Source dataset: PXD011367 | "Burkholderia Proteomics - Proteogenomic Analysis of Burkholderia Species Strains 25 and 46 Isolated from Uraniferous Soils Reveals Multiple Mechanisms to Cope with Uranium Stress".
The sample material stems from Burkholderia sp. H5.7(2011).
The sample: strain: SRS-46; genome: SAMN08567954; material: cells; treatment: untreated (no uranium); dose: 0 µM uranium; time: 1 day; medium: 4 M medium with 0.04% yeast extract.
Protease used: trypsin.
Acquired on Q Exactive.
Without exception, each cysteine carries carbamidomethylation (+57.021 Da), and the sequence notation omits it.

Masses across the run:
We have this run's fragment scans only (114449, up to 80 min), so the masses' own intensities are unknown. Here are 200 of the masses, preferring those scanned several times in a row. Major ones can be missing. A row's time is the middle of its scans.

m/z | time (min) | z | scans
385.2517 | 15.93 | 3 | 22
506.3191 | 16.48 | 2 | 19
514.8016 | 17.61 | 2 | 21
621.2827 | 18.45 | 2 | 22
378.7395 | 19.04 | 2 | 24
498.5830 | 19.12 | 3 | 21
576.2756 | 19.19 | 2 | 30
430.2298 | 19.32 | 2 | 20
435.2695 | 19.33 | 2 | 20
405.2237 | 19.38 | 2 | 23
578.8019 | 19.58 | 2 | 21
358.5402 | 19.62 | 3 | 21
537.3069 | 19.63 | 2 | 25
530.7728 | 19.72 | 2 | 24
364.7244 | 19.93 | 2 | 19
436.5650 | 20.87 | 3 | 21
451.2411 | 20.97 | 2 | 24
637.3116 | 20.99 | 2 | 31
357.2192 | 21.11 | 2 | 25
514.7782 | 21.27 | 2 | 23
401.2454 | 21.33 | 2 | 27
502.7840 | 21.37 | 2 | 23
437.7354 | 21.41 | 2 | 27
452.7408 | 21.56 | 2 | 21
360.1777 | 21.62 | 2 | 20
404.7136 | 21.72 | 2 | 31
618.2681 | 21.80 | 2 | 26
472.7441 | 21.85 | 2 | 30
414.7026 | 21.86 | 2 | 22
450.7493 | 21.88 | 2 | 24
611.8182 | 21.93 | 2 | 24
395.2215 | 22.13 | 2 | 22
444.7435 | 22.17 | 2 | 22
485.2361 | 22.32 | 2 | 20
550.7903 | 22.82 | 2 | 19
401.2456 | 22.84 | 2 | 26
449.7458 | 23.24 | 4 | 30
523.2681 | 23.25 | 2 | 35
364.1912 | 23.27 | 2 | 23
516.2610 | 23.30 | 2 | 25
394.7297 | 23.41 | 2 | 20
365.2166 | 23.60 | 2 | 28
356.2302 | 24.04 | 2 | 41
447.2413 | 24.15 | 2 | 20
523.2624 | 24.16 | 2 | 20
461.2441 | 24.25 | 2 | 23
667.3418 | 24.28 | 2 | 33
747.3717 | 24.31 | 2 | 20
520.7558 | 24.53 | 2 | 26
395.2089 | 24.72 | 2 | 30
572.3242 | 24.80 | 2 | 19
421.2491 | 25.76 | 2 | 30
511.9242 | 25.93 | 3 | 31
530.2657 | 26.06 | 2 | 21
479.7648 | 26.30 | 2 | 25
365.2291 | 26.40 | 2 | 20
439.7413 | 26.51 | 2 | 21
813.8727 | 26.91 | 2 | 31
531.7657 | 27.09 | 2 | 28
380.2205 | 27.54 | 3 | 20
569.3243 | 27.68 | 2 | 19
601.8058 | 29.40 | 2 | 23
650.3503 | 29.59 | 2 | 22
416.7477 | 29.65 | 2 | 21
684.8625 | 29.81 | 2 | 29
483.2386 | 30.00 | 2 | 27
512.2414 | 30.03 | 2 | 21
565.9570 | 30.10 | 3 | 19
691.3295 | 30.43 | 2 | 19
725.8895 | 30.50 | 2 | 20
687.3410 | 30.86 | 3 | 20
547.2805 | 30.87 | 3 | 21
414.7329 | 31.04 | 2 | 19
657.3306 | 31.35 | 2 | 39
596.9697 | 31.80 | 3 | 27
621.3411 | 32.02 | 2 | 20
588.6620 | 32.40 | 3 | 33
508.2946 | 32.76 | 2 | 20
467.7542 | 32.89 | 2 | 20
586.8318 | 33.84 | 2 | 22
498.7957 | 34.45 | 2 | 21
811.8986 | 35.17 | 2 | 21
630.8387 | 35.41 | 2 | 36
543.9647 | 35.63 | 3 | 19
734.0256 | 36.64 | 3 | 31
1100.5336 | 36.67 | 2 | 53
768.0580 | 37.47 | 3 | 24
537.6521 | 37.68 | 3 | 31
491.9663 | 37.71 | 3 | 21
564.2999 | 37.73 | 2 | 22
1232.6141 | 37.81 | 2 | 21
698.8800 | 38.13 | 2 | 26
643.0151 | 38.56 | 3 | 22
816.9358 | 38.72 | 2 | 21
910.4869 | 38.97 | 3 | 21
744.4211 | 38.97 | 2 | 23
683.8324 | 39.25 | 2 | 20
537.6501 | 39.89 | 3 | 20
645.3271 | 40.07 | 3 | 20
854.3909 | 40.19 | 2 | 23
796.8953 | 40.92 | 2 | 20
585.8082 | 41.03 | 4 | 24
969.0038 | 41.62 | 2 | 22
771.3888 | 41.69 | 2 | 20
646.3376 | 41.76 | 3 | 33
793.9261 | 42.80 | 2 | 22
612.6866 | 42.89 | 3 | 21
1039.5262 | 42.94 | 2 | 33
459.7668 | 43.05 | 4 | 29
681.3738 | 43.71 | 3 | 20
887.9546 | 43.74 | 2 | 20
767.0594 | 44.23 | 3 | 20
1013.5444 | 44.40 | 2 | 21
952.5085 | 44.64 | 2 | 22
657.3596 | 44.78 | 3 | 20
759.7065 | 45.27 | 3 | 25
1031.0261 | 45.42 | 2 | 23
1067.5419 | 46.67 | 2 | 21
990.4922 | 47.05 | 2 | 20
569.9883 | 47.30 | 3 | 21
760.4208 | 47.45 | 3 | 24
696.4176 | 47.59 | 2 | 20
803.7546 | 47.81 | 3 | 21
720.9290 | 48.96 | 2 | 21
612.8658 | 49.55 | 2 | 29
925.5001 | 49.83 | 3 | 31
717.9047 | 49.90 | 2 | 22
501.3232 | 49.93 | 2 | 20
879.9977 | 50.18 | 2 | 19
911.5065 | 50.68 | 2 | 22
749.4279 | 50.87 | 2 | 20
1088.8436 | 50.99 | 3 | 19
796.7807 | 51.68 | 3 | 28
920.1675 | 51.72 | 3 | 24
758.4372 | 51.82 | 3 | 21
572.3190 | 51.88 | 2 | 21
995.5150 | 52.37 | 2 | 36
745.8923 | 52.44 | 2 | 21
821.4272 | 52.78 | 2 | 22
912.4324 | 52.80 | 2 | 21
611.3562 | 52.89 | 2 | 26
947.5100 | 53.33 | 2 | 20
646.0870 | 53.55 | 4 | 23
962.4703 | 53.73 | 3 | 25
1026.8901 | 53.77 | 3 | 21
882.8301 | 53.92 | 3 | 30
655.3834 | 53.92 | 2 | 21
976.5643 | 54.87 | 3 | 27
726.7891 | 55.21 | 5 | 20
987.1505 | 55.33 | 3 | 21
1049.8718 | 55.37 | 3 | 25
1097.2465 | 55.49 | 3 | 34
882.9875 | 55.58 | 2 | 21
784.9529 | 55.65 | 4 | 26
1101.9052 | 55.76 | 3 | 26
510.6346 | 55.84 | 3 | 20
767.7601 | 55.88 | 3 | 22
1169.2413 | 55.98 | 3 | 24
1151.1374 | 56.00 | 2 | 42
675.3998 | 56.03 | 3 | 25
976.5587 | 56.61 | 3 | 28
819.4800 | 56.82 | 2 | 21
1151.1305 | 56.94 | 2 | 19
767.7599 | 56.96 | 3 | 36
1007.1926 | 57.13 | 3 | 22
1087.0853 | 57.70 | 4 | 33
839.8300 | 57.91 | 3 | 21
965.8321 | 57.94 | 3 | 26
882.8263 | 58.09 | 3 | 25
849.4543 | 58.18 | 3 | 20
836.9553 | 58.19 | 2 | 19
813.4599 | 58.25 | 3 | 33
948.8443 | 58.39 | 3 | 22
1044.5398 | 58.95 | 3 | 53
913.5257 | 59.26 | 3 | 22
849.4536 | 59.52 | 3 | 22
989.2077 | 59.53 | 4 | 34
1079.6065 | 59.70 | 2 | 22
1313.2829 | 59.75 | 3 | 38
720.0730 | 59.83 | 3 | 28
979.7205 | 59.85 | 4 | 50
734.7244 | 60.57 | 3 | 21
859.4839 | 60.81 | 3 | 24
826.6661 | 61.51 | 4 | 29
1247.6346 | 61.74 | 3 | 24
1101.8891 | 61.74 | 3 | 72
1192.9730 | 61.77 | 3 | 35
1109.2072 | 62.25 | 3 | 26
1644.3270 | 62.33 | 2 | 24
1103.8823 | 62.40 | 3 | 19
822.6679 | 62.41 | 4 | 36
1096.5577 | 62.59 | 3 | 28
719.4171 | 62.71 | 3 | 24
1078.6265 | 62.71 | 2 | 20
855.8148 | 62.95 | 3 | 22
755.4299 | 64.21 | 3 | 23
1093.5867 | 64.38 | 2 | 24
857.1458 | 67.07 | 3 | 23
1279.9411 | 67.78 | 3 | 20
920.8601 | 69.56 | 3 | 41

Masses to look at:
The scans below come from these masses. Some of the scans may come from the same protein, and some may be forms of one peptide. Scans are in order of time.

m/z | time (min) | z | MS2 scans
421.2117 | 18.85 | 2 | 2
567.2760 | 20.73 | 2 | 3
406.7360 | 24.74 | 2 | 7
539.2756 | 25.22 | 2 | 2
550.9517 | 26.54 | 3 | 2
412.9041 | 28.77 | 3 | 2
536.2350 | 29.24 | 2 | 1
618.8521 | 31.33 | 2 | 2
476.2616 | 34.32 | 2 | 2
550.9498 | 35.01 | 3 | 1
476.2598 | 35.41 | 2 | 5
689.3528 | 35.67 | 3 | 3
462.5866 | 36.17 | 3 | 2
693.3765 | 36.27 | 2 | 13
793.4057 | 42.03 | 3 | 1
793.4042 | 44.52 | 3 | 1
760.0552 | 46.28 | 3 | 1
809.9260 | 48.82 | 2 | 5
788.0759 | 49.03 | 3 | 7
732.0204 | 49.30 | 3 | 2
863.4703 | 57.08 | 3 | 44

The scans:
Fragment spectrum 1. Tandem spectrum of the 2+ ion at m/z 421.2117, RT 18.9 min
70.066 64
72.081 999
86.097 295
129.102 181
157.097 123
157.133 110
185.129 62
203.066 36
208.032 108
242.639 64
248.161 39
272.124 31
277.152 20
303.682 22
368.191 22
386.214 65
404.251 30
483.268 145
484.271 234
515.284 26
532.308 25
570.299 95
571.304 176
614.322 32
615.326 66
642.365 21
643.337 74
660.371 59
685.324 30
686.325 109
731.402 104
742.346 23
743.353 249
Fragment matches: 70.066 imm. P, 72.081 imm. V, 129.102 a2, 157.097 b2, 203.066 int. DS, 272.124 b3, 386.214 y4, 483.268 y5, 570.299 y6, 685.324 y7, 742.346 y8
Interpretation: VGDSPGGPR
Confidence: 99%
Source protein: Cytochrome c oxidase subunit 2 (coxB, A0AB74DGN4, Burkholderia ubonensis)

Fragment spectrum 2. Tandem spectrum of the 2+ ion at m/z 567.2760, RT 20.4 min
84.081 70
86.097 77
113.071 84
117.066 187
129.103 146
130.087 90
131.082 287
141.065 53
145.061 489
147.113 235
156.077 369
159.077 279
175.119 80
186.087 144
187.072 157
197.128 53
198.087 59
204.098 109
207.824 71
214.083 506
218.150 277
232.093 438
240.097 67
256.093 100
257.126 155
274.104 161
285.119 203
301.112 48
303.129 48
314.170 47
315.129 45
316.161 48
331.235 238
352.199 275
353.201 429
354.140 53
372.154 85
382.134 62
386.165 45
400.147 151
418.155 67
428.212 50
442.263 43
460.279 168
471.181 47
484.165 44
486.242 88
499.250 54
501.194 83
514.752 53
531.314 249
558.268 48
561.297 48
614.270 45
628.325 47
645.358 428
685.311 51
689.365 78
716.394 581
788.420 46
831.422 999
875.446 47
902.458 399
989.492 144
Fragment matches: 84.081 imm. K-NH3, 86.097 imm. L/I, 117.066 a2, 129.103 y1-H2O, 130.087 y1-NH3, 131.082 int. SA-CO, 141.065 int. SA-H2O, 145.061 b2, 147.113 y1, 159.077 int. SA, 186.087 int. AN, 187.072 int. AD, 204.098 a3, 214.083 b3-H2O, 218.150 y2, 232.093 b3, 256.093 int. SAD-H2O, 257.126 int. ANA, 274.104 int. SAD, 285.119 b4-H2O, 301.112 int. DAN, 303.129 b4, 314.170 int. AEL, 315.129 int. NAE, 331.235 y3, 372.154 int. ADAN, 386.165 int. ANAE, 400.147 b5-H2O, 418.155 b5, 428.212 int. NAEL, 442.263 y4-H2O, 460.279 y4, 471.181 b6-H2O, 486.242 y10-H2O++, 514.752 y11-H2O++, 531.314 y5, 558.268 precursor-H2O++, 628.325 y6-NH3, 645.358 y6, 716.394 y7, 831.422 y8, 902.458 y9, 989.492 y10
Interpretation: SGSADANAELAK
Confidence: 99%
Source protein: Cytochrome c oxidase subunit 2 (coxB, A0AB74DGN4, Burkholderia ubonensis)

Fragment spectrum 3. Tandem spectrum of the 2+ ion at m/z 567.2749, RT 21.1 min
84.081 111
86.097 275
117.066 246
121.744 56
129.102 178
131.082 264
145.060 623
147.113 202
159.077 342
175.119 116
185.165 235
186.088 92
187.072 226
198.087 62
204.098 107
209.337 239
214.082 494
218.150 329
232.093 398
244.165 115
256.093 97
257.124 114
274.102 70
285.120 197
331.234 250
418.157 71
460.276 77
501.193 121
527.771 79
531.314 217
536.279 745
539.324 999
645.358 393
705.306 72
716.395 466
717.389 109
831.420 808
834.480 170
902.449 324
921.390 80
Same precursor as scan 2. The peaks in common include that scan's y1, y2, y3, y4, y5, y6, y7 and y8.
Fragment matches: 84.081 imm. K-NH3, 86.097 imm. L/I, 117.066 a2, 129.102 y1-H2O, 131.082 int. SA-CO, 145.060 b2, 147.113 y1, 159.077 int. SA, 186.088 int. AN, 187.072 int. AD, 204.098 a3, 214.082 b3-H2O, 218.150 y2, 232.093 b3, 256.093 int. SAD-H2O, 257.124 int. ANA, 274.102 int. SAD, 285.120 b4-H2O, 331.234 y3, 418.157 b5, 460.276 y4, 531.314 y5, 645.358 y6, 716.395 y7, 831.420 y8
Interpretation: SGSADANAELAK
Confidence: 99%
Source protein: Cytochrome c oxidase subunit 2 (coxB, A0AB74DGN4, Burkholderia ubonensis)

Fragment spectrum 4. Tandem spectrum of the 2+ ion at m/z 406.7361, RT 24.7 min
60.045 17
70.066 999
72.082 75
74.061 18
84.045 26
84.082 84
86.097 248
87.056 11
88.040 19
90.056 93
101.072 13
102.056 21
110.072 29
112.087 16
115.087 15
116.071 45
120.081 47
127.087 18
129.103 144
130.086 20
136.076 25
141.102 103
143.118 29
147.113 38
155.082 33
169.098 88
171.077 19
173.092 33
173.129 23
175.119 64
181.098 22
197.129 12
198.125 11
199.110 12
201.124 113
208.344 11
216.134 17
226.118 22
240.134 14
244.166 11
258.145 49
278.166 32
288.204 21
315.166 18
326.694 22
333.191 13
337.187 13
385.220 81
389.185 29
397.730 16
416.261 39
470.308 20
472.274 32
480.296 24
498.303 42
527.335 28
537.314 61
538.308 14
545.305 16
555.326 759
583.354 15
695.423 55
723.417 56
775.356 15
Fragment matches: 70.066 imm. P, 72.082 imm. V, 84.045 imm. E-H2O, 86.097 imm. L/I, 90.056 y1, 102.056 imm. E, 112.087 imm. R-NH3, 127.087 int. GP-CO, 141.102 int. PA-CO, 155.082 int. GP, 169.098 int. PA, 226.118 int. GPA, 240.134 y3-H2O, 258.145 y3, 278.166 b5++, 315.166 y4, 326.694 b6++, 385.220 b3, 397.730 precursor-H2O++, 470.308 a4, 480.296 b4-H2O, 498.303 b4, 527.335 a5, 537.314 b5-H2O, 555.326 b5, 695.423 a7, 723.417 b7
Interpretation: RVEIGPAA
Confidence: 99%
Source protein: Cytochrome c oxidase subunit 2 (coxB, A0AB74DGN4, Burkholderia ubonensis)

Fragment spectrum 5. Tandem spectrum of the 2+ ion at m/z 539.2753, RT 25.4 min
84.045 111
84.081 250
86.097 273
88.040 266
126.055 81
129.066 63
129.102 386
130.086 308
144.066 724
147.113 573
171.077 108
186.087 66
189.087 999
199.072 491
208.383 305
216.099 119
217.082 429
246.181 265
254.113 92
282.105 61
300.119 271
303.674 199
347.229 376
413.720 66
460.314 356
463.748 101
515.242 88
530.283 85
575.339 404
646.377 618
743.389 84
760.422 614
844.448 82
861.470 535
Fragment matches: 84.081 imm. K-NH3, 86.097 imm. L/I, 88.040 a1, 129.102 y1-H2O, 130.086 y1-NH3, 147.113 y1, 186.087 int. NA, 189.087 a2, 199.072 b2-H2O, 216.099 int. TN, 217.082 b2, 246.181 y2, 300.119 b3-H2O, 347.229 y3, 460.314 y4, 575.339 y5, 646.377 y6, 743.389 y7-NH3, 760.422 y7, 844.448 y8-NH3, 861.470 y8
Interpretation: DTTNADLTVK
Confidence: 99%
Source protein: Cytochrome c oxidase subunit 2 (coxB, A0AB74DGN4, Burkholderia ubonensis)

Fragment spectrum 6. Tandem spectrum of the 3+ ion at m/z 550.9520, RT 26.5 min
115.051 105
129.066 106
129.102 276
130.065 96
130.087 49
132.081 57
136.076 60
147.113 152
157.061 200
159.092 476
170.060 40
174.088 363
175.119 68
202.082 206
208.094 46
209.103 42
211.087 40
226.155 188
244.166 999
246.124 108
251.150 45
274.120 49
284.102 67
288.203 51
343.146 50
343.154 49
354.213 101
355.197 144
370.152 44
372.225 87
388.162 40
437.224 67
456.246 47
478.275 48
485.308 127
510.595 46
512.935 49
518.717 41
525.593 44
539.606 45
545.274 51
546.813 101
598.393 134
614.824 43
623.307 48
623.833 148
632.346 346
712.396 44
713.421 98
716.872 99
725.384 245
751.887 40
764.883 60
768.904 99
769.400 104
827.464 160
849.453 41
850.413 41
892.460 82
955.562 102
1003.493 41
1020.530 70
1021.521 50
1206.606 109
Fragment matches: 129.102 y1-H2O, 130.087 y1-NH3, 147.113 y1, 159.092 imm. W, 174.088 a2, 202.082 b2, 226.155 y2-H2O, 244.166 y2, 246.124 int. SW-CO, 274.120 int. SW, 354.213 y3-H2O, 355.197 y3-NH3, 370.152 b3-H2O, 372.225 y3, 388.162 b3, 437.224 int. GNHK, 456.246 int. NDLL, 485.308 y4, 512.935 y13+++, 518.717 b9-NH3++, 545.274 precursor-NH3+++, 546.813 y9++, 598.393 y5, 623.833 y11-NH3++, 632.346 y11++, 713.421 y6, 716.872 y12-NH3++, 725.384 y12++, 768.904 y13++, 769.400 y13++ isotope, 827.464 y7, 955.562 y8
Interpretation: NSWGNHKNDLLQPK
Confidence: 99%
Source protein: Cytochrome c oxidase subunit 2 (coxB, A0AB74DGN4, Burkholderia ubonensis)

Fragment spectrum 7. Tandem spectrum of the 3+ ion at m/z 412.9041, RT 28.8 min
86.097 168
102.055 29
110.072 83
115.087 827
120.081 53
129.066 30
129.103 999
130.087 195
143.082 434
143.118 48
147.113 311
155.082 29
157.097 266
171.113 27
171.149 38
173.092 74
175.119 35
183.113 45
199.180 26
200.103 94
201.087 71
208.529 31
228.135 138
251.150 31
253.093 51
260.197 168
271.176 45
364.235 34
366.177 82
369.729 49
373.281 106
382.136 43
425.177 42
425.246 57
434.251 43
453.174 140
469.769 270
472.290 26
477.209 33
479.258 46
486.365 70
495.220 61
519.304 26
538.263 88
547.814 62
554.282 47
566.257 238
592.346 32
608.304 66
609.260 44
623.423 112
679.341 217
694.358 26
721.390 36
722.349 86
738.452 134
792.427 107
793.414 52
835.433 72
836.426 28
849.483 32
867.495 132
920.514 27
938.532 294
Fragment matches: 86.097 imm. L/I, 102.055 imm. E, 110.072 imm. H, 115.087 a2, 129.066 int. AG, 129.103 y1-H2O, 130.087 y1-NH3, 143.082 b2, 143.118 int. VA-CO, 147.113 y1, 157.097 int. GV, 171.113 int. VA, 173.092 int. AE-CO, 200.103 b3, 201.087 int. AE, 228.135 int. AGV, 251.150 int. HI, 253.093 int. DH, 260.197 y2, 364.235 int. HII, 366.177 int. DHI, 369.729 y6++, 373.281 y3, 382.136 int. EDH, 425.246 y7-H2O++, 434.251 y7++, 453.174 int. AEDH, 469.769 y8++, 486.365 y4, 495.220 int. EDHI, 519.304 y9++, 547.814 y10++, 623.423 y5, 738.452 y6, 849.483 y7-H2O, 867.495 y7, 920.514 y8-H2O, 938.532 y8
Interpretation: AAGVAEDHIILK
Confidence: 99%
Source protein: Cytochrome c oxidase subunit 2 (coxB, A0AB74DGN4, Burkholderia ubonensis)

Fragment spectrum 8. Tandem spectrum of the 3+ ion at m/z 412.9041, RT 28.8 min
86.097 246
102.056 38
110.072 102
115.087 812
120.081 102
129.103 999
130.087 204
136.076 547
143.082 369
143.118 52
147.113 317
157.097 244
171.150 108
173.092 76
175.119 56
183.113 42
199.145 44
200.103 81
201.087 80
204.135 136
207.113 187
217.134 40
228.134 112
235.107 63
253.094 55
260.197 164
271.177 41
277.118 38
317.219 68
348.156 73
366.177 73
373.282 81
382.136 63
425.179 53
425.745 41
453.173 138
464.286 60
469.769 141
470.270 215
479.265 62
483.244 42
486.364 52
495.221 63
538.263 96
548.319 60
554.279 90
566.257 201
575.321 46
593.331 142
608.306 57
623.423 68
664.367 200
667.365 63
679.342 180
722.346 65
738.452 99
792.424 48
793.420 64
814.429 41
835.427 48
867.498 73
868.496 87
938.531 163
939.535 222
Same precursor as scan 7 and at about the same time. The peaks in common include that scan's y2, y3, y4, y5, y6, y7, y8 and y8++.
Fragment matches: 86.097 imm. L/I, 102.056 imm. E, 110.072 imm. H, 115.087 a2, 129.103 y1-H2O, 130.087 y1-NH3, 143.082 b2, 147.113 y1, 200.103 b3, 228.134 int. AGV, 260.197 y2, 366.177 int. DHI, 373.282 y3, 382.136 int. EDH, 453.173 int. AEDH, 469.769 y8++, 479.265 int. DHII, 486.364 y4, 495.221 int. EDHI, 623.423 y5, 738.452 y6, 867.498 y7, 938.531 y8
Interpretation: AAGVAEDHIILK
Confidence: 99%
Source protein: Cytochrome c oxidase subunit 2 (coxB, A0AB74DGN4, Burkholderia ubonensis)

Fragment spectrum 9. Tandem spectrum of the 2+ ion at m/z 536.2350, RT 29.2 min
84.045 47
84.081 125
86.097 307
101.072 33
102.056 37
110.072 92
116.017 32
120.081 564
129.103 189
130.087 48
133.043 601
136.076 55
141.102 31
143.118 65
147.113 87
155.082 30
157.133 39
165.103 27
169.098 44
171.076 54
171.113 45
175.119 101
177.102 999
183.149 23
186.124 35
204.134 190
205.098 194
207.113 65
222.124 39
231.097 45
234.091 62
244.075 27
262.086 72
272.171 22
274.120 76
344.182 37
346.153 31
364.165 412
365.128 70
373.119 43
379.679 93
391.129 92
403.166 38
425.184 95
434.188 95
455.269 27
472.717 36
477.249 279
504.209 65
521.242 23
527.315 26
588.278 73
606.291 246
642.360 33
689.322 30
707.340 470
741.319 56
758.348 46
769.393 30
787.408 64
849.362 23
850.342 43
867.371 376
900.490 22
Fragment matches: 84.045 imm. E-H2O, 84.081 imm. K-NH3, 86.097 imm. L/I, 102.056 imm. E, 120.081 imm. F, 129.103 y1-H2O, 130.087 y1-NH3, 133.043 imm. C(cam), 147.113 y1, 177.102 a2, 186.124 y2-H2O, 204.134 y2, 205.098 b2, 231.097 int. TE, 234.091 int. CT-CO, 244.075 int. CT-H2O, 262.086 int. CT, 274.120 int. LC, 344.182 int. TEL, 346.153 y3-H2O, 364.165 y3, 365.128 b3, 373.119 int. CTE-H2O, 391.129 int. CTE, 403.166 int. ELC, 425.184 y7-H2O++, 434.188 y7++, 477.249 y4, 504.209 int. CTEL, 588.278 y5-H2O, 606.291 y5, 707.340 y6, 849.362 y7-H2O, 850.342 y7-NH3, 867.371 y7
Interpretation: GFCTELCGK
Confidence: 99%
Source protein: Cytochrome c oxidase subunit 2 (coxB, A0AB74DGN4, Burkholderia ubonensis)

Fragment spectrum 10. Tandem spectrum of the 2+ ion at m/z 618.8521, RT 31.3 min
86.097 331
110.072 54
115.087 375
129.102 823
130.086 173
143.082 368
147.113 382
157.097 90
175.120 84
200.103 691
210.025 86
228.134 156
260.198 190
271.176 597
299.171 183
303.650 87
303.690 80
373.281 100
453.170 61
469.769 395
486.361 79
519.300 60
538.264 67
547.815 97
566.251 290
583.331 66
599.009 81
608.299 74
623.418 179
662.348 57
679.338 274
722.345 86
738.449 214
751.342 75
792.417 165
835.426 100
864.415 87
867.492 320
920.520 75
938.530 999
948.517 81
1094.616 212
Same neutral mass as scan 7, at another charge, but 3 min later. Shared peaks include that scan's y4, y5, y6, y7, y8, y8++, y9++ and y10++.
Fragment matches: 86.097 imm. L/I, 110.072 imm. H, 115.087 a2, 129.102 y1-H2O, 130.086 y1-NH3, 143.082 b2, 147.113 y1, 157.097 int. GV, 200.103 b3, 228.134 int. AGV, 260.198 y2, 271.176 a4, 299.171 b4, 373.281 y3, 453.170 int. AEDH, 469.769 y8++, 486.361 y4, 519.300 y9++, 547.815 y10++, 583.331 y11++, 623.418 y5, 738.449 y6, 751.342 b8, 864.415 b9, 867.492 y7, 920.520 y8-H2O, 938.530 y8, 1094.616 y10
Interpretation: AAGVAEDHIILK
Confidence: 99%
Source protein: Cytochrome c oxidase subunit 2 (coxB, A0AB74DGN4, Burkholderia ubonensis)

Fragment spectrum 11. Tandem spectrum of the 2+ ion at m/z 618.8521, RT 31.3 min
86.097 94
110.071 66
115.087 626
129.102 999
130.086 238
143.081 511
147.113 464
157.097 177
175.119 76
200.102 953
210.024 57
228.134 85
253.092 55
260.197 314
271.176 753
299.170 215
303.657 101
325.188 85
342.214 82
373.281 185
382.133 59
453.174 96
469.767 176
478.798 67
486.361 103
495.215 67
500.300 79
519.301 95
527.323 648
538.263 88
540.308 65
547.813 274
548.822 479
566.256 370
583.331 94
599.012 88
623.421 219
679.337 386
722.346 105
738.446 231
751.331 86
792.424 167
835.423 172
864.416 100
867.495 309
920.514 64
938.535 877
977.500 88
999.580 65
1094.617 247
Same precursor as scan 10 and at about the same time. The peaks in common include that scan's y6, y7, y8, y8++, y9++, y10, y10++ and y11++.
Fragment matches: 86.097 imm. L/I, 110.071 imm. H, 115.087 a2, 129.102 y1-H2O, 130.086 y1-NH3, 143.081 b2, 147.113 y1, 157.097 int. GV, 200.102 b3, 228.134 int. AGV, 253.092 int. DH, 260.197 y2, 271.176 a4, 299.170 b4, 373.281 y3, 382.133 int. EDH, 453.174 int. AEDH, 469.767 y8++, 486.361 y4, 495.215 int. EDHI, 519.301 y9++, 547.813 y10++, 583.331 y11++, 623.421 y5, 738.446 y6, 751.331 b8, 864.416 b9, 867.495 y7, 920.514 y8-H2O, 938.535 y8, 977.500 b10, 1094.617 y10
Interpretation: AAGVAEDHIILK
Confidence: 99%
Source protein: Cytochrome c oxidase subunit 2 (coxB, A0AB74DGN4, Burkholderia ubonensis)

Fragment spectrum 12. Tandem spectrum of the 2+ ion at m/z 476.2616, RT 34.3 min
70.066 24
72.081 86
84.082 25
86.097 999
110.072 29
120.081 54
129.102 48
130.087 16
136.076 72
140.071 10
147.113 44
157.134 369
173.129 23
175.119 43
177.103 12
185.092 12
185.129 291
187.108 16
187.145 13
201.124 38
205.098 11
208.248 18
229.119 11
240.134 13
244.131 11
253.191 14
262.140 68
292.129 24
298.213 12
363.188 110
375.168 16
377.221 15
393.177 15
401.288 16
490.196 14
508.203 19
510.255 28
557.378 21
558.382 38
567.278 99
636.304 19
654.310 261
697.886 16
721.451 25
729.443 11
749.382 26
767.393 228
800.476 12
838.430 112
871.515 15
Fragment matches: 84.082 imm. K-NH3, 86.097 imm. L/I, 120.081 imm. F, 129.102 y1-H2O, 130.087 y1-NH3, 147.113 y1, 157.134 a2, 173.129 int. LS-CO, 177.103 int. GF-CO, 185.129 b2, 201.124 int. LS, 205.098 int. GF, 244.131 y2-H2O, 262.140 y2, 292.129 int. SGF, 298.213 b3, 363.188 y3, 393.177 int. SGFT, 510.255 y4, 567.278 y5, 636.304 y6-H2O, 654.310 y6, 749.382 y7-H2O, 767.393 y7, 838.430 y8
Interpretation: LALSGFTDK
Confidence: 99%
Source protein: Cytochrome c oxidase subunit 2 (coxB, A0AB74DGN4, Burkholderia ubonensis)

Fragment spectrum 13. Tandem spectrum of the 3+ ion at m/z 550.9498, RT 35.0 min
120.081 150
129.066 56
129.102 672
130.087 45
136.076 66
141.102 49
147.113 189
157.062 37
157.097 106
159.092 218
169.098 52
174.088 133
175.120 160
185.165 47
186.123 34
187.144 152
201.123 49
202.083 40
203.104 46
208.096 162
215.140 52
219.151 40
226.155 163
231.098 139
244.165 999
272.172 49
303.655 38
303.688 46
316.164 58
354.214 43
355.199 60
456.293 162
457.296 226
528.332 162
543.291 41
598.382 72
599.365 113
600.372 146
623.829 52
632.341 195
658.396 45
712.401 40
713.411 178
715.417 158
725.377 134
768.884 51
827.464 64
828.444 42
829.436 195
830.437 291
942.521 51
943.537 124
Same precursor as scan 6, but 9 min later. Shared peaks include scan 6's b2, y1, y2, y5, y6, y7, y11++ and y12++.
Fragment matches: 129.102 y1-H2O, 130.087 y1-NH3, 147.113 y1, 159.092 imm. W, 174.088 a2, 202.083 b2, 226.155 y2-H2O, 244.165 y2, 354.214 y3-H2O, 355.199 y3-NH3, 598.382 y5, 623.829 y11-NH3++, 632.341 y11++, 713.411 y6, 725.377 y12++, 768.884 y13++, 827.464 y7
Interpretation: NSWGNHKNDLLQPK
Confidence: 99%
Source protein: Cytochrome c oxidase subunit 2 (coxB, A0AB74DGN4, Burkholderia ubonensis)

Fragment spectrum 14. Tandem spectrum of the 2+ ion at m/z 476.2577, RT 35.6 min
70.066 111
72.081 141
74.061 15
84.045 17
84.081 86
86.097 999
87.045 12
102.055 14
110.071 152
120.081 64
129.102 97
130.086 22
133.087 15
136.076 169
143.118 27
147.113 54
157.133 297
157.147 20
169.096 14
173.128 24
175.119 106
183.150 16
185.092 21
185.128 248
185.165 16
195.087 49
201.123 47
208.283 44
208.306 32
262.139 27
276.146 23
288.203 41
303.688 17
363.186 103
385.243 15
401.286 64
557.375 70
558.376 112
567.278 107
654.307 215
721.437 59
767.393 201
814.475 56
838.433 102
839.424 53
Same precursor as scan 12. Recurring here: that scan's b2, y1, y2, y3, y5, y6, y7 and y8.
Fragment matches: 74.061 imm. T, 84.081 imm. K-NH3, 86.097 imm. L/I, 120.081 imm. F, 129.102 y1-H2O, 130.086 y1-NH3, 147.113 y1, 157.133 a2, 173.128 int. LS-CO, 185.128 b2, 201.123 int. LS, 262.139 y2, 363.186 y3, 385.243 b4, 567.278 y5, 654.307 y6, 767.393 y7, 838.433 y8
Interpretation: LALSGFTDK
Confidence: 90%
Source protein: Cytochrome c oxidase subunit 2 (coxB, A0AB74DGN4, Burkholderia ubonensis)

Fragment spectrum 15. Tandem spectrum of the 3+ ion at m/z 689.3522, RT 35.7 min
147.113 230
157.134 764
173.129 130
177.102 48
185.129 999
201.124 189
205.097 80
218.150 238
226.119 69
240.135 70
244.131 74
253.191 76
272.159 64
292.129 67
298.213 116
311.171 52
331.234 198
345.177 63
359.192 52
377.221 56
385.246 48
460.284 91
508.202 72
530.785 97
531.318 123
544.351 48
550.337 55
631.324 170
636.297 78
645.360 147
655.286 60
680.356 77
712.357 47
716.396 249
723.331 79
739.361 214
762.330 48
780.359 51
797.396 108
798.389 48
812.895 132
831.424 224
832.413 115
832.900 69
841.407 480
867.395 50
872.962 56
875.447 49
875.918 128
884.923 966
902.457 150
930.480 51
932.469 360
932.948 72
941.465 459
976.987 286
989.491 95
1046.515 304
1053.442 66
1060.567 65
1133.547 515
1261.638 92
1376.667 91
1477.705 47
Against scan 2, the neutral mass is about 932.50 Da heavier. Shared peaks include that scan's y2, y3, y5, y6, y7, y8, y9 and y10.
Fragment matches: 147.113 y1, 157.134 a2, 177.102 int. GF-CO, 185.129 b2, 201.124 y2-NH3, 205.097 int. GF, 218.150 y2, 244.131 int. DK, 272.159 int. ALS, 292.129 int. SGF, 298.213 b3, 331.234 y3, 345.177 int. TDK, 385.246 b4, 531.318 y5, 631.324 y13++, 645.360 y6, 716.396 y7, 739.361 y15++, 812.895 y16++, 831.424 y8, 832.900 y17-NH3++, 841.407 y17++, 875.918 y18-H2O++, 884.923 y18++, 902.457 y9, 932.948 y19-NH3++, 941.465 y19++, 976.987 y20++, 989.491 y10, 1046.515 y11, 1133.547 y12, 1261.638 y13, 1376.667 y14, 1477.705 y15
Interpretation: LALSGFTDKSGSADANAELAK
Confidence: 99%
Source protein: Cytochrome c oxidase subunit 2 (coxB, A0AB74DGN4, Burkholderia ubonensis)

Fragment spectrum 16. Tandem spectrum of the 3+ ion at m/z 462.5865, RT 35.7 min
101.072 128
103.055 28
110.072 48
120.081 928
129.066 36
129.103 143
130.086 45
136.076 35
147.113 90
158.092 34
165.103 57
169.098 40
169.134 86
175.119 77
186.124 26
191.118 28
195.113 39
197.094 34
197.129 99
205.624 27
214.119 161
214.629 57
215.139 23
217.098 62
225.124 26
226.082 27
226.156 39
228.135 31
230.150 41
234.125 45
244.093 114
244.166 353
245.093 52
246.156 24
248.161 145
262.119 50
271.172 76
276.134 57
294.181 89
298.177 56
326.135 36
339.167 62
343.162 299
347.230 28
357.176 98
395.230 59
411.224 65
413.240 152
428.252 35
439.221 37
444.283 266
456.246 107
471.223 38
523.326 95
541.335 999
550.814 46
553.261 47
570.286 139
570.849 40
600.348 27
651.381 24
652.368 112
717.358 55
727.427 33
Fragment matches: 101.072 imm. Q, 120.081 imm. F, 129.103 y1-H2O, 130.086 y1-NH3, 147.113 y1, 169.134 int. PV-CO, 186.124 a2, 195.113 int. PP, 197.094 b2-NH3, 197.129 int. PV, 214.119 b2, 226.082 int. NE-H2O, 228.135 int. IN, 230.150 y2-H2O, 234.125 int. NF-CO, 244.093 int. NE, 248.161 y2, 262.119 int. NF, 271.172 y5++, 276.134 int. FQ, 294.181 int. PPV, 298.177 int. PVT, 326.135 b3-NH3, 339.167 int. NEI-H2O, 343.162 b3, 347.230 y3, 357.176 int. NEI, 395.230 int. PPVT, 428.252 a4, 439.221 b4-NH3, 444.283 y4, 456.246 b4, 471.223 int. NEIN, 523.326 y5-H2O, 541.335 y5, 553.261 b5-NH3, 570.286 b5, 651.381 y6-H2O, 652.368 y6-NH3, 717.358 b6
Interpretation: VNEINFQPPVTK
Confidence: 99%
Source protein: Cytochrome c oxidase subunit 2 (coxB, A0AB74DGN4, Burkholderia ubonensis)

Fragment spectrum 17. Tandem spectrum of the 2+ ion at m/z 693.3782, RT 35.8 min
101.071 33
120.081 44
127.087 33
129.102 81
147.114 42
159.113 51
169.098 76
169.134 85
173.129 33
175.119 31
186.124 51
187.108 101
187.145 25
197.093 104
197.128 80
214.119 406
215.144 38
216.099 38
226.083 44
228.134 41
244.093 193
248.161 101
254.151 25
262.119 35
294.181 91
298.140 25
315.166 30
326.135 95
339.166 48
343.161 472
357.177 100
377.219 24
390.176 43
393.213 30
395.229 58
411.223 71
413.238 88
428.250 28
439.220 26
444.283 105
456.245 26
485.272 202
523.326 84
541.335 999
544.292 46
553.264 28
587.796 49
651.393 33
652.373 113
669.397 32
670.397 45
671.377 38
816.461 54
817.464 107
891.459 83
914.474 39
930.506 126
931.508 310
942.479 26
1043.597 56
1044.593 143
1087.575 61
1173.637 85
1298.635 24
The same neutral mass as scan 16, at another charge and at about the same time. Recurring here: scan 16's b2, b3, b4, y1, y2, y4 and y5.
Fragment matches: 101.071 imm. Q, 120.081 imm. F, 129.102 y1-H2O, 147.114 y1, 169.134 int. PV-CO, 186.124 a2, 197.093 b2-NH3, 197.128 int. PV, 214.119 b2, 216.099 int. NE-CO, 226.083 int. NE-H2O, 228.134 int. IN, 244.093 int. NE, 248.161 y2, 262.119 int. NF, 294.181 int. PPV, 315.166 a3, 326.135 b3-NH3, 339.166 int. NEI-H2O, 343.161 b3, 357.177 int. NEI, 390.176 int. NFQ, 395.229 int. PPVT, 428.250 a4, 439.220 b4-NH3, 444.283 y4, 456.245 b4, 523.326 y5-H2O, 541.335 y5, 553.264 b5-NH3, 652.373 y6-NH3, 669.397 y6, 816.461 y7, 930.506 y8, 1043.597 y9
Interpretation: VNEINFQPPVTK
Confidence: 99%
Source protein: Cytochrome c oxidase subunit 2 (coxB, A0AB74DGN4, Burkholderia ubonensis)

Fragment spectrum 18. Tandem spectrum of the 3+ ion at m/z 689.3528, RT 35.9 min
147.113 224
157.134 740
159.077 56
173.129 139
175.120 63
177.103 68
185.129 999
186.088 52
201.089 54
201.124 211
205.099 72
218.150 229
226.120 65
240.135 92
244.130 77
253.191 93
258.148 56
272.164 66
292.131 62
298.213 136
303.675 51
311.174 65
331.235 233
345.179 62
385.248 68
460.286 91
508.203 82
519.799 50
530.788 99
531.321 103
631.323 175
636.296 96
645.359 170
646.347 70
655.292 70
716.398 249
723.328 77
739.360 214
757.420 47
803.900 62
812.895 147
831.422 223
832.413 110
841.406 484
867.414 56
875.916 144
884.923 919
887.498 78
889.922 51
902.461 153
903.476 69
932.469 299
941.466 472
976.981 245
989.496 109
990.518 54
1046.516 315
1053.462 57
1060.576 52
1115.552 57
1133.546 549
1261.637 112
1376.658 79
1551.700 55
Same precursor as scan 15 and at about the same time. The peaks in common include that scan's y13++, y14, y15++, y16++, y17++, y18++, y19++ and y20++.
Fragment matches: 147.113 y1, 157.134 a2, 159.077 int. SA, 177.103 int. GF-CO, 185.129 b2, 186.088 int. AN, 201.089 int. AE, 201.124 y2-NH3, 205.099 int. GF, 218.150 y2, 240.135 int. LSG-H2O, 244.130 int. DK, 258.148 int. LSG, 272.164 int. ALS, 292.131 int. SGF, 298.213 b3, 331.235 y3, 345.179 int. TDK, 385.248 b4, 531.321 y5, 631.323 y13++, 645.359 y6, 716.398 y7, 739.360 y15++, 803.900 b17++, 812.895 y16++, 831.422 y8, 841.406 y17++, 875.916 y18-H2O++, 884.923 y18++, 902.461 y9, 932.469 y19-H2O++, 941.466 y19++, 976.981 y20++, 989.496 y10, 1046.516 y11, 1133.546 y12, 1261.637 y13, 1376.658 y14
Interpretation: LALSGFTDKSGSADANAELAK
Confidence: 99%
Source protein: Cytochrome c oxidase subunit 2 (coxB, A0AB74DGN4, Burkholderia ubonensis)

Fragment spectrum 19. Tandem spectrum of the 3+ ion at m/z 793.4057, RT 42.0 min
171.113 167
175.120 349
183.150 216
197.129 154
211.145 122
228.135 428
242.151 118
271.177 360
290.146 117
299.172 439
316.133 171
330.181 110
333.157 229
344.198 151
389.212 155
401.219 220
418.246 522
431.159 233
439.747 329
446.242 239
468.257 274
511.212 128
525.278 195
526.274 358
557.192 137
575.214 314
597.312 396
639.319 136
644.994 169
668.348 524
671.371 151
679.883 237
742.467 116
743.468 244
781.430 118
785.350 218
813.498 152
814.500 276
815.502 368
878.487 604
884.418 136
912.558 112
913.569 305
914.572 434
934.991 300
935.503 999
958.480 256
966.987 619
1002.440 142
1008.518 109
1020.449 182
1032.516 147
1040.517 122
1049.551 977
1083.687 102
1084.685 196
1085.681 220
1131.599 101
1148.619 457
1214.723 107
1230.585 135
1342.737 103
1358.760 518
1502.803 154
Fragment matches: 171.113 b2, 175.120 y1, 183.150 int. PI-CO, 211.145 int. PI, 228.135 b3, 242.151 int. LGA, 271.177 a4, 299.172 b4, 316.133 int. PAM[+15.9949], 418.246 a5, 431.159 int. PAM[+15.9949]D, 439.747 y8++, 446.242 b5, 468.257 y9++, 525.278 y10++, 575.214 int. PAM[+15.9949]DGS, 597.312 y5, 668.348 y6, 671.371 y13-NH3++, 679.883 y13++, 781.430 y7, 878.487 y8, 934.991 y19-CH4SO++, 935.503 y9, 958.480 y19-NH3++, 966.987 y19++, 1002.440 b11-H2O, 1008.518 y20-CH4SO++, 1020.449 b11, 1032.516 y10-NH3, 1040.517 y20++, 1049.551 y10, 1131.599 y11-NH3, 1148.619 y11, 1230.585 b13, 1358.760 y13, 1502.803 y15
Interpretation: GLGAFPAM[+15.9949]DGSPIVNGPIAGHVER
Confidence: 99%
Source protein: a variant or close relative of Cytochrome c oxidase subunit 2 (coxB, A0AB74DGN4, Burkholderia ubonensis)

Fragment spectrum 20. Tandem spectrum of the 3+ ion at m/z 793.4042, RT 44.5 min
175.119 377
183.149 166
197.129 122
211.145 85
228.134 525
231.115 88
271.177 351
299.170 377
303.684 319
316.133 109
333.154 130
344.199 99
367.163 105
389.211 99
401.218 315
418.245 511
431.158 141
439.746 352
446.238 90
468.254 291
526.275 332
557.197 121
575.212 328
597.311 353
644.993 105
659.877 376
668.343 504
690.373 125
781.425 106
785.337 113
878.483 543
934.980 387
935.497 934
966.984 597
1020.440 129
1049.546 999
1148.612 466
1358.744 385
The same precursor as scan 19, but 2 min later. The peaks in common include scan 19's y8, y8++, y9, y9++, y10, y11, y13 and y19++.
Fragment matches: 175.119 y1, 183.149 int. PI-CO, 211.145 int. PI, 228.134 b3, 271.177 a4, 299.170 b4, 316.133 int. PAM[+15.9949], 418.245 a5, 431.158 int. PAM[+15.9949]D, 439.746 y8++, 446.238 b5, 468.254 y9++, 575.212 int. PAM[+15.9949]DGS, 597.311 y5, 668.343 y6, 781.425 y7, 878.483 y8, 934.980 y19-CH4SO++, 935.497 y9, 966.984 y19++, 1020.440 b11, 1049.546 y10, 1148.612 y11, 1358.744 y13
Interpretation: GLGAFPAM[+15.9949]DGSPIVNGPIAGHVER
Confidence: 99%
Source protein: a variant or close relative of Cytochrome c oxidase subunit 2 (coxB, A0AB74DGN4, Burkholderia ubonensis)

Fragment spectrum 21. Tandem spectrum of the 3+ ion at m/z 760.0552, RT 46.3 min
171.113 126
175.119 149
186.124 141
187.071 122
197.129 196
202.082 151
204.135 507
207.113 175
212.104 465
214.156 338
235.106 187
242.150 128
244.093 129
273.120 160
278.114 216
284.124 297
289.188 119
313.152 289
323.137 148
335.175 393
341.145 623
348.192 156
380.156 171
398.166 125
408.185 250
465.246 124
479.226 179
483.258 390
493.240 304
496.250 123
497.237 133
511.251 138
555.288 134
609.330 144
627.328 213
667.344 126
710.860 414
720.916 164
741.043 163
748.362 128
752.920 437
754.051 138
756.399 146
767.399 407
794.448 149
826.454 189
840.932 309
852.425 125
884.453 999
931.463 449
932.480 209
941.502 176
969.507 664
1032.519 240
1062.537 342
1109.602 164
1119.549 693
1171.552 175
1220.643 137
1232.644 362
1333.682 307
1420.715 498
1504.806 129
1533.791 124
Fragment matches: 171.113 int. GI, 186.124 y2-H2O, 187.071 int. GE, 204.135 y2, 207.113 int. SF-CO, 212.104 b3, 235.106 int. SF, 244.093 int. GEG, 284.124 int. PGE, 313.152 a4, 323.137 b4-H2O, 335.175 y3, 341.145 b4, 348.192 int. ISF, 380.156 b5-H2O, 398.166 b5, 483.258 a6, 493.240 b6-H2O, 511.251 b6, 667.344 y12++, 710.860 y13++, 741.043 y21+++, 754.051 precursor-H2O+++, 767.399 y14++, 840.932 y15++, 884.453 y16++, 931.463 y8, 932.480 y17-NH3++, 969.507 y18++, 1032.519 y9, 1062.537 y20++, 1119.549 y10, 1232.644 y11, 1333.682 y12, 1420.715 y13, 1533.791 y14
Interpretation: GPGEGISFLSTLSTPRDEVMGK
Confidence: 99%
Source protein: a variant or close relative of Cytochrome c oxidase subunit 2 (coxB, A0AB74DGN4, Burkholderia ubonensis)

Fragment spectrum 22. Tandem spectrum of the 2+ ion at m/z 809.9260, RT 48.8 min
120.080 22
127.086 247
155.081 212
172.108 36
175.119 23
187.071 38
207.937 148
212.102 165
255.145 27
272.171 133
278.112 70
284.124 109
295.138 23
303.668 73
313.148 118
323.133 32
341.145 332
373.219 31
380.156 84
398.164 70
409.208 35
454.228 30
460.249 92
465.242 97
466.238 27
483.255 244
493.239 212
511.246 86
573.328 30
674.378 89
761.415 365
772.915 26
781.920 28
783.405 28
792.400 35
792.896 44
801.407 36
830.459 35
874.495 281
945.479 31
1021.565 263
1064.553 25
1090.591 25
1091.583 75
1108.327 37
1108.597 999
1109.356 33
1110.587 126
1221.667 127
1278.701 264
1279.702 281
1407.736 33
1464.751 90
Against scan 21, this peptide measures about 659.31 Da lighter. Shared peaks include scan 21's b3, b4, b5 and b6. Moved by the same mass: scan 21's y9 to 373.219 (y3 here), y10 to 460.249 (y4 here), y11 to 573.328 (y5 here), y12 to 674.378 (y6 here), y13 to 761.415 (y7 here).
Fragment matches: 120.080 imm. F, 127.086 a2, 155.081 b2, 175.119 y1, 187.071 int. GE, 212.102 b3, 255.145 y2-NH3, 272.171 y2, 284.124 int. PGE, 313.148 a4, 323.133 b4-H2O, 341.145 b4, 373.219 y3, 380.156 b5-H2O, 398.164 b5, 454.228 int. PGEGI, 460.249 y4, 483.255 a6, 493.239 b6-H2O, 511.246 b6, 573.328 y5, 674.378 y6, 761.415 y7, 801.407 precursor-NH3++, 874.495 y8, 1021.565 y9, 1090.591 y10-H2O, 1091.583 y10-NH3, 1108.597 y10, 1221.667 y11, 1278.701 y12, 1279.702 y12 isotope, 1407.736 y13, 1464.751 y14
Interpretation: GPGEGISFLSTLSTPR
Confidence: 99%
Source protein: Cytochrome c oxidase subunit 2 (coxB, A0AB74DGN4, Burkholderia ubonensis)

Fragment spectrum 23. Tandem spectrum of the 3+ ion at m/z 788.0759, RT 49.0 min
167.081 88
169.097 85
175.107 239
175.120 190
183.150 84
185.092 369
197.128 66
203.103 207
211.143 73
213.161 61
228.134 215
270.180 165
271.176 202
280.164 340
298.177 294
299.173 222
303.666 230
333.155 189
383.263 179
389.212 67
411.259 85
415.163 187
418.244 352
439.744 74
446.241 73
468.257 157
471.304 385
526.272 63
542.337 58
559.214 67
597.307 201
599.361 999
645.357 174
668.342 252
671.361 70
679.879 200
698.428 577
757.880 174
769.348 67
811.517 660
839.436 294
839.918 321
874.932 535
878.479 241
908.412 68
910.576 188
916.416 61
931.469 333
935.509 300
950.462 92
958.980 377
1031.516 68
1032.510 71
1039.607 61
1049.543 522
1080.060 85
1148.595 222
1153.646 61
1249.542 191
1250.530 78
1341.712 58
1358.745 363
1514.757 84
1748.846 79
Relative to scan 20, this peptide measures about 15.98 Da lighter. Shared peaks include that scan's y6, y8, y8++, y9, y9++, y10, y11 and y13. Moved by the same mass, divided by the ion's charge: scan 20's y19++ to 958.980.
Fragment matches: 175.120 y1, 228.134 b3, 271.176 a4, 280.164 int. SPI-H2O, 298.177 int. SPI, 299.173 b4, 415.163 int. PAMD, 418.244 a5, 439.744 y8++, 446.241 b5, 468.257 y9++, 559.214 int. PAMDGS, 597.307 y5, 668.342 y6, 671.361 y13-NH3++, 679.879 y13++, 874.932 y17++, 878.479 y8, 935.509 y9, 950.462 y19-NH3++, 958.980 y19++, 1031.516 y10-H2O, 1032.510 y20++, 1049.543 y10, 1148.595 y11, 1341.712 y13-NH3, 1358.745 y13, 1748.846 y17
Interpretation: GLGAFPAMDGSPIVNGPIAGHVER
Confidence: 99%
Source protein: a variant or close relative of Cytochrome c oxidase subunit 2 (coxB, A0AB74DGN4, Burkholderia ubonensis)
Further peaks fit a co-eluting peptide: TTPSIIAYMDDNEVLVGAPAKR [z=3] - 203.103 b2, 471.304 y4, 542.337 y5, 599.361 y6, 698.428 y7, 910.576 y9, 1514.757 y14

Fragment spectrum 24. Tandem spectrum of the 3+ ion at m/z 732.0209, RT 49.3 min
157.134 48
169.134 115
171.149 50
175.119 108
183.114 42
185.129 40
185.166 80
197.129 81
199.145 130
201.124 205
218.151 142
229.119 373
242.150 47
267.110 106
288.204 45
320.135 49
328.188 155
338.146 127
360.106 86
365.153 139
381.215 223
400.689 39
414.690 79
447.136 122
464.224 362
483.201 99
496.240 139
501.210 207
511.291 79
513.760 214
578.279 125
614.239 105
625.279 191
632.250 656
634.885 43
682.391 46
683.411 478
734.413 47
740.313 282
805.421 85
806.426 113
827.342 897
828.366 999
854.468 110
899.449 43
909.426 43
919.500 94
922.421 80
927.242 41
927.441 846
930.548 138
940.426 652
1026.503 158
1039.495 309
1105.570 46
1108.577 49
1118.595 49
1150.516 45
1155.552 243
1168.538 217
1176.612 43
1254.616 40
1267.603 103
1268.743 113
Fragment matches: 169.134 int. PV-CO, 171.149 int. VV-CO, 197.129 int. PV, 199.145 int. VV, 201.124 y2-NH3, 218.151 y2, 229.119 int. VE, 267.110 b2, 320.135 b3-H2O, 328.188 int. VVE, 338.146 b3, 360.106 int. DED, 365.153 b6++, 381.215 y3, 414.690 b7++, 447.136 int. SDED, 464.224 b8++, 483.201 b4-H2O, 496.240 y4, 501.210 b4, 513.760 b9++, 578.279 b10++, 614.239 b5-H2O, 625.279 y5, 632.250 b5, 740.313 y6, 827.342 y7, 828.366 b7, 899.449 a8, 909.426 b8-H2O, 922.421 y8-H2O, 927.441 b8, 940.426 y8, 1026.503 b9, 1039.495 y9, 1150.516 y10-H2O, 1155.552 b10, 1168.538 y10, 1254.616 b11, 1267.603 y11
Interpretation: EHAYMPVVVEVLSDEDYAK
Confidence: 90%
Runners-up: EHAYMPVVVEVLSEDDYAK [5%]
Source protein: Cytochrome c oxidase subunit 2 (coxB, A0AB74DGN4, Burkholderia ubonensis)

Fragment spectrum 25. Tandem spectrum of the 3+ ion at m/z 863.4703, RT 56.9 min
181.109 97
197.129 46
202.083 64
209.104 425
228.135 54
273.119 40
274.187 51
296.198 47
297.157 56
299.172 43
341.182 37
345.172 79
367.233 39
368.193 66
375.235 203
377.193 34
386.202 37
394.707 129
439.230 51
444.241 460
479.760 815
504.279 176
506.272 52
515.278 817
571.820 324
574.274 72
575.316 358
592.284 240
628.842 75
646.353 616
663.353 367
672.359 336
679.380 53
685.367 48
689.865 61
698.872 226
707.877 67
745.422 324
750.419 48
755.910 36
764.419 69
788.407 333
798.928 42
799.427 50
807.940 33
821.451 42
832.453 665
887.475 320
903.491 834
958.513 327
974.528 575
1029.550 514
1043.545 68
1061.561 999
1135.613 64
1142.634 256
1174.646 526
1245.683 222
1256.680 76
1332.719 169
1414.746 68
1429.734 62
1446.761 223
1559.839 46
Fragment matches: no ion series assigned
Interpretation: unidentified

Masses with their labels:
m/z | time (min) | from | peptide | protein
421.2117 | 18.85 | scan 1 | VGDSPGGPR | coxB
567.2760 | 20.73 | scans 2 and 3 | SGSADANAELAK | coxB
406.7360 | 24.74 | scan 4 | RVEIGPAA | coxB
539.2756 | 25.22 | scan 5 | DTTNADLTVK | coxB
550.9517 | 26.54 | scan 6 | NSWGNHKNDLLQPK | coxB
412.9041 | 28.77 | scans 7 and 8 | AAGVAEDHIILK | coxB
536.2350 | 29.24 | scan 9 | GFCTELCGK | coxB
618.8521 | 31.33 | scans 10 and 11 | AAGVAEDHIILK | coxB
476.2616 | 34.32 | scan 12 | LALSGFTDK | coxB
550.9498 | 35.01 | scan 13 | NSWGNHKNDLLQPK | coxB
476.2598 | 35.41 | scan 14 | LALSGFTDK | coxB
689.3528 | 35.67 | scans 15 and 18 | LALSGFTDKSGSADANAELAK | coxB
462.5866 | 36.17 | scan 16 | VNEINFQPPVTK | coxB
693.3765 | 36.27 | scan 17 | VNEINFQPPVTK | coxB
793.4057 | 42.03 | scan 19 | GLGAFPAM[+15.9949]DGSPIVNGPIAGHVER | a variant or close relative of coxB
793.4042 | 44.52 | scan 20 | GLGAFPAM[+15.9949]DGSPIVNGPIAGHVER | a variant or close relative of coxB
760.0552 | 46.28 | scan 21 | GPGEGISFLSTLSTPRDEVMGK | a variant or close relative of coxB
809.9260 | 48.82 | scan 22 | GPGEGISFLSTLSTPR | coxB
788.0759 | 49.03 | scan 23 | GLGAFPAMDGSPIVNGPIAGHVER | a variant or close relative of coxB
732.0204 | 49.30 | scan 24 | EHAYMPVVVEVLSDEDYAK | coxB
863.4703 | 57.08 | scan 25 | not assigned | -

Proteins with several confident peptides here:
- Scans 1, 2, 3, 4, 5, 6, 7, 8, 9, 10, 11, 12, 13, 14, 15, 16, 17, 18, 19, 20, 21, 22, 23 and 24: 14 peptides of Cytochrome c oxidase subunit 2 (coxB, A0AB74DGN4, Burkholderia ubonensis) or of its close relatives.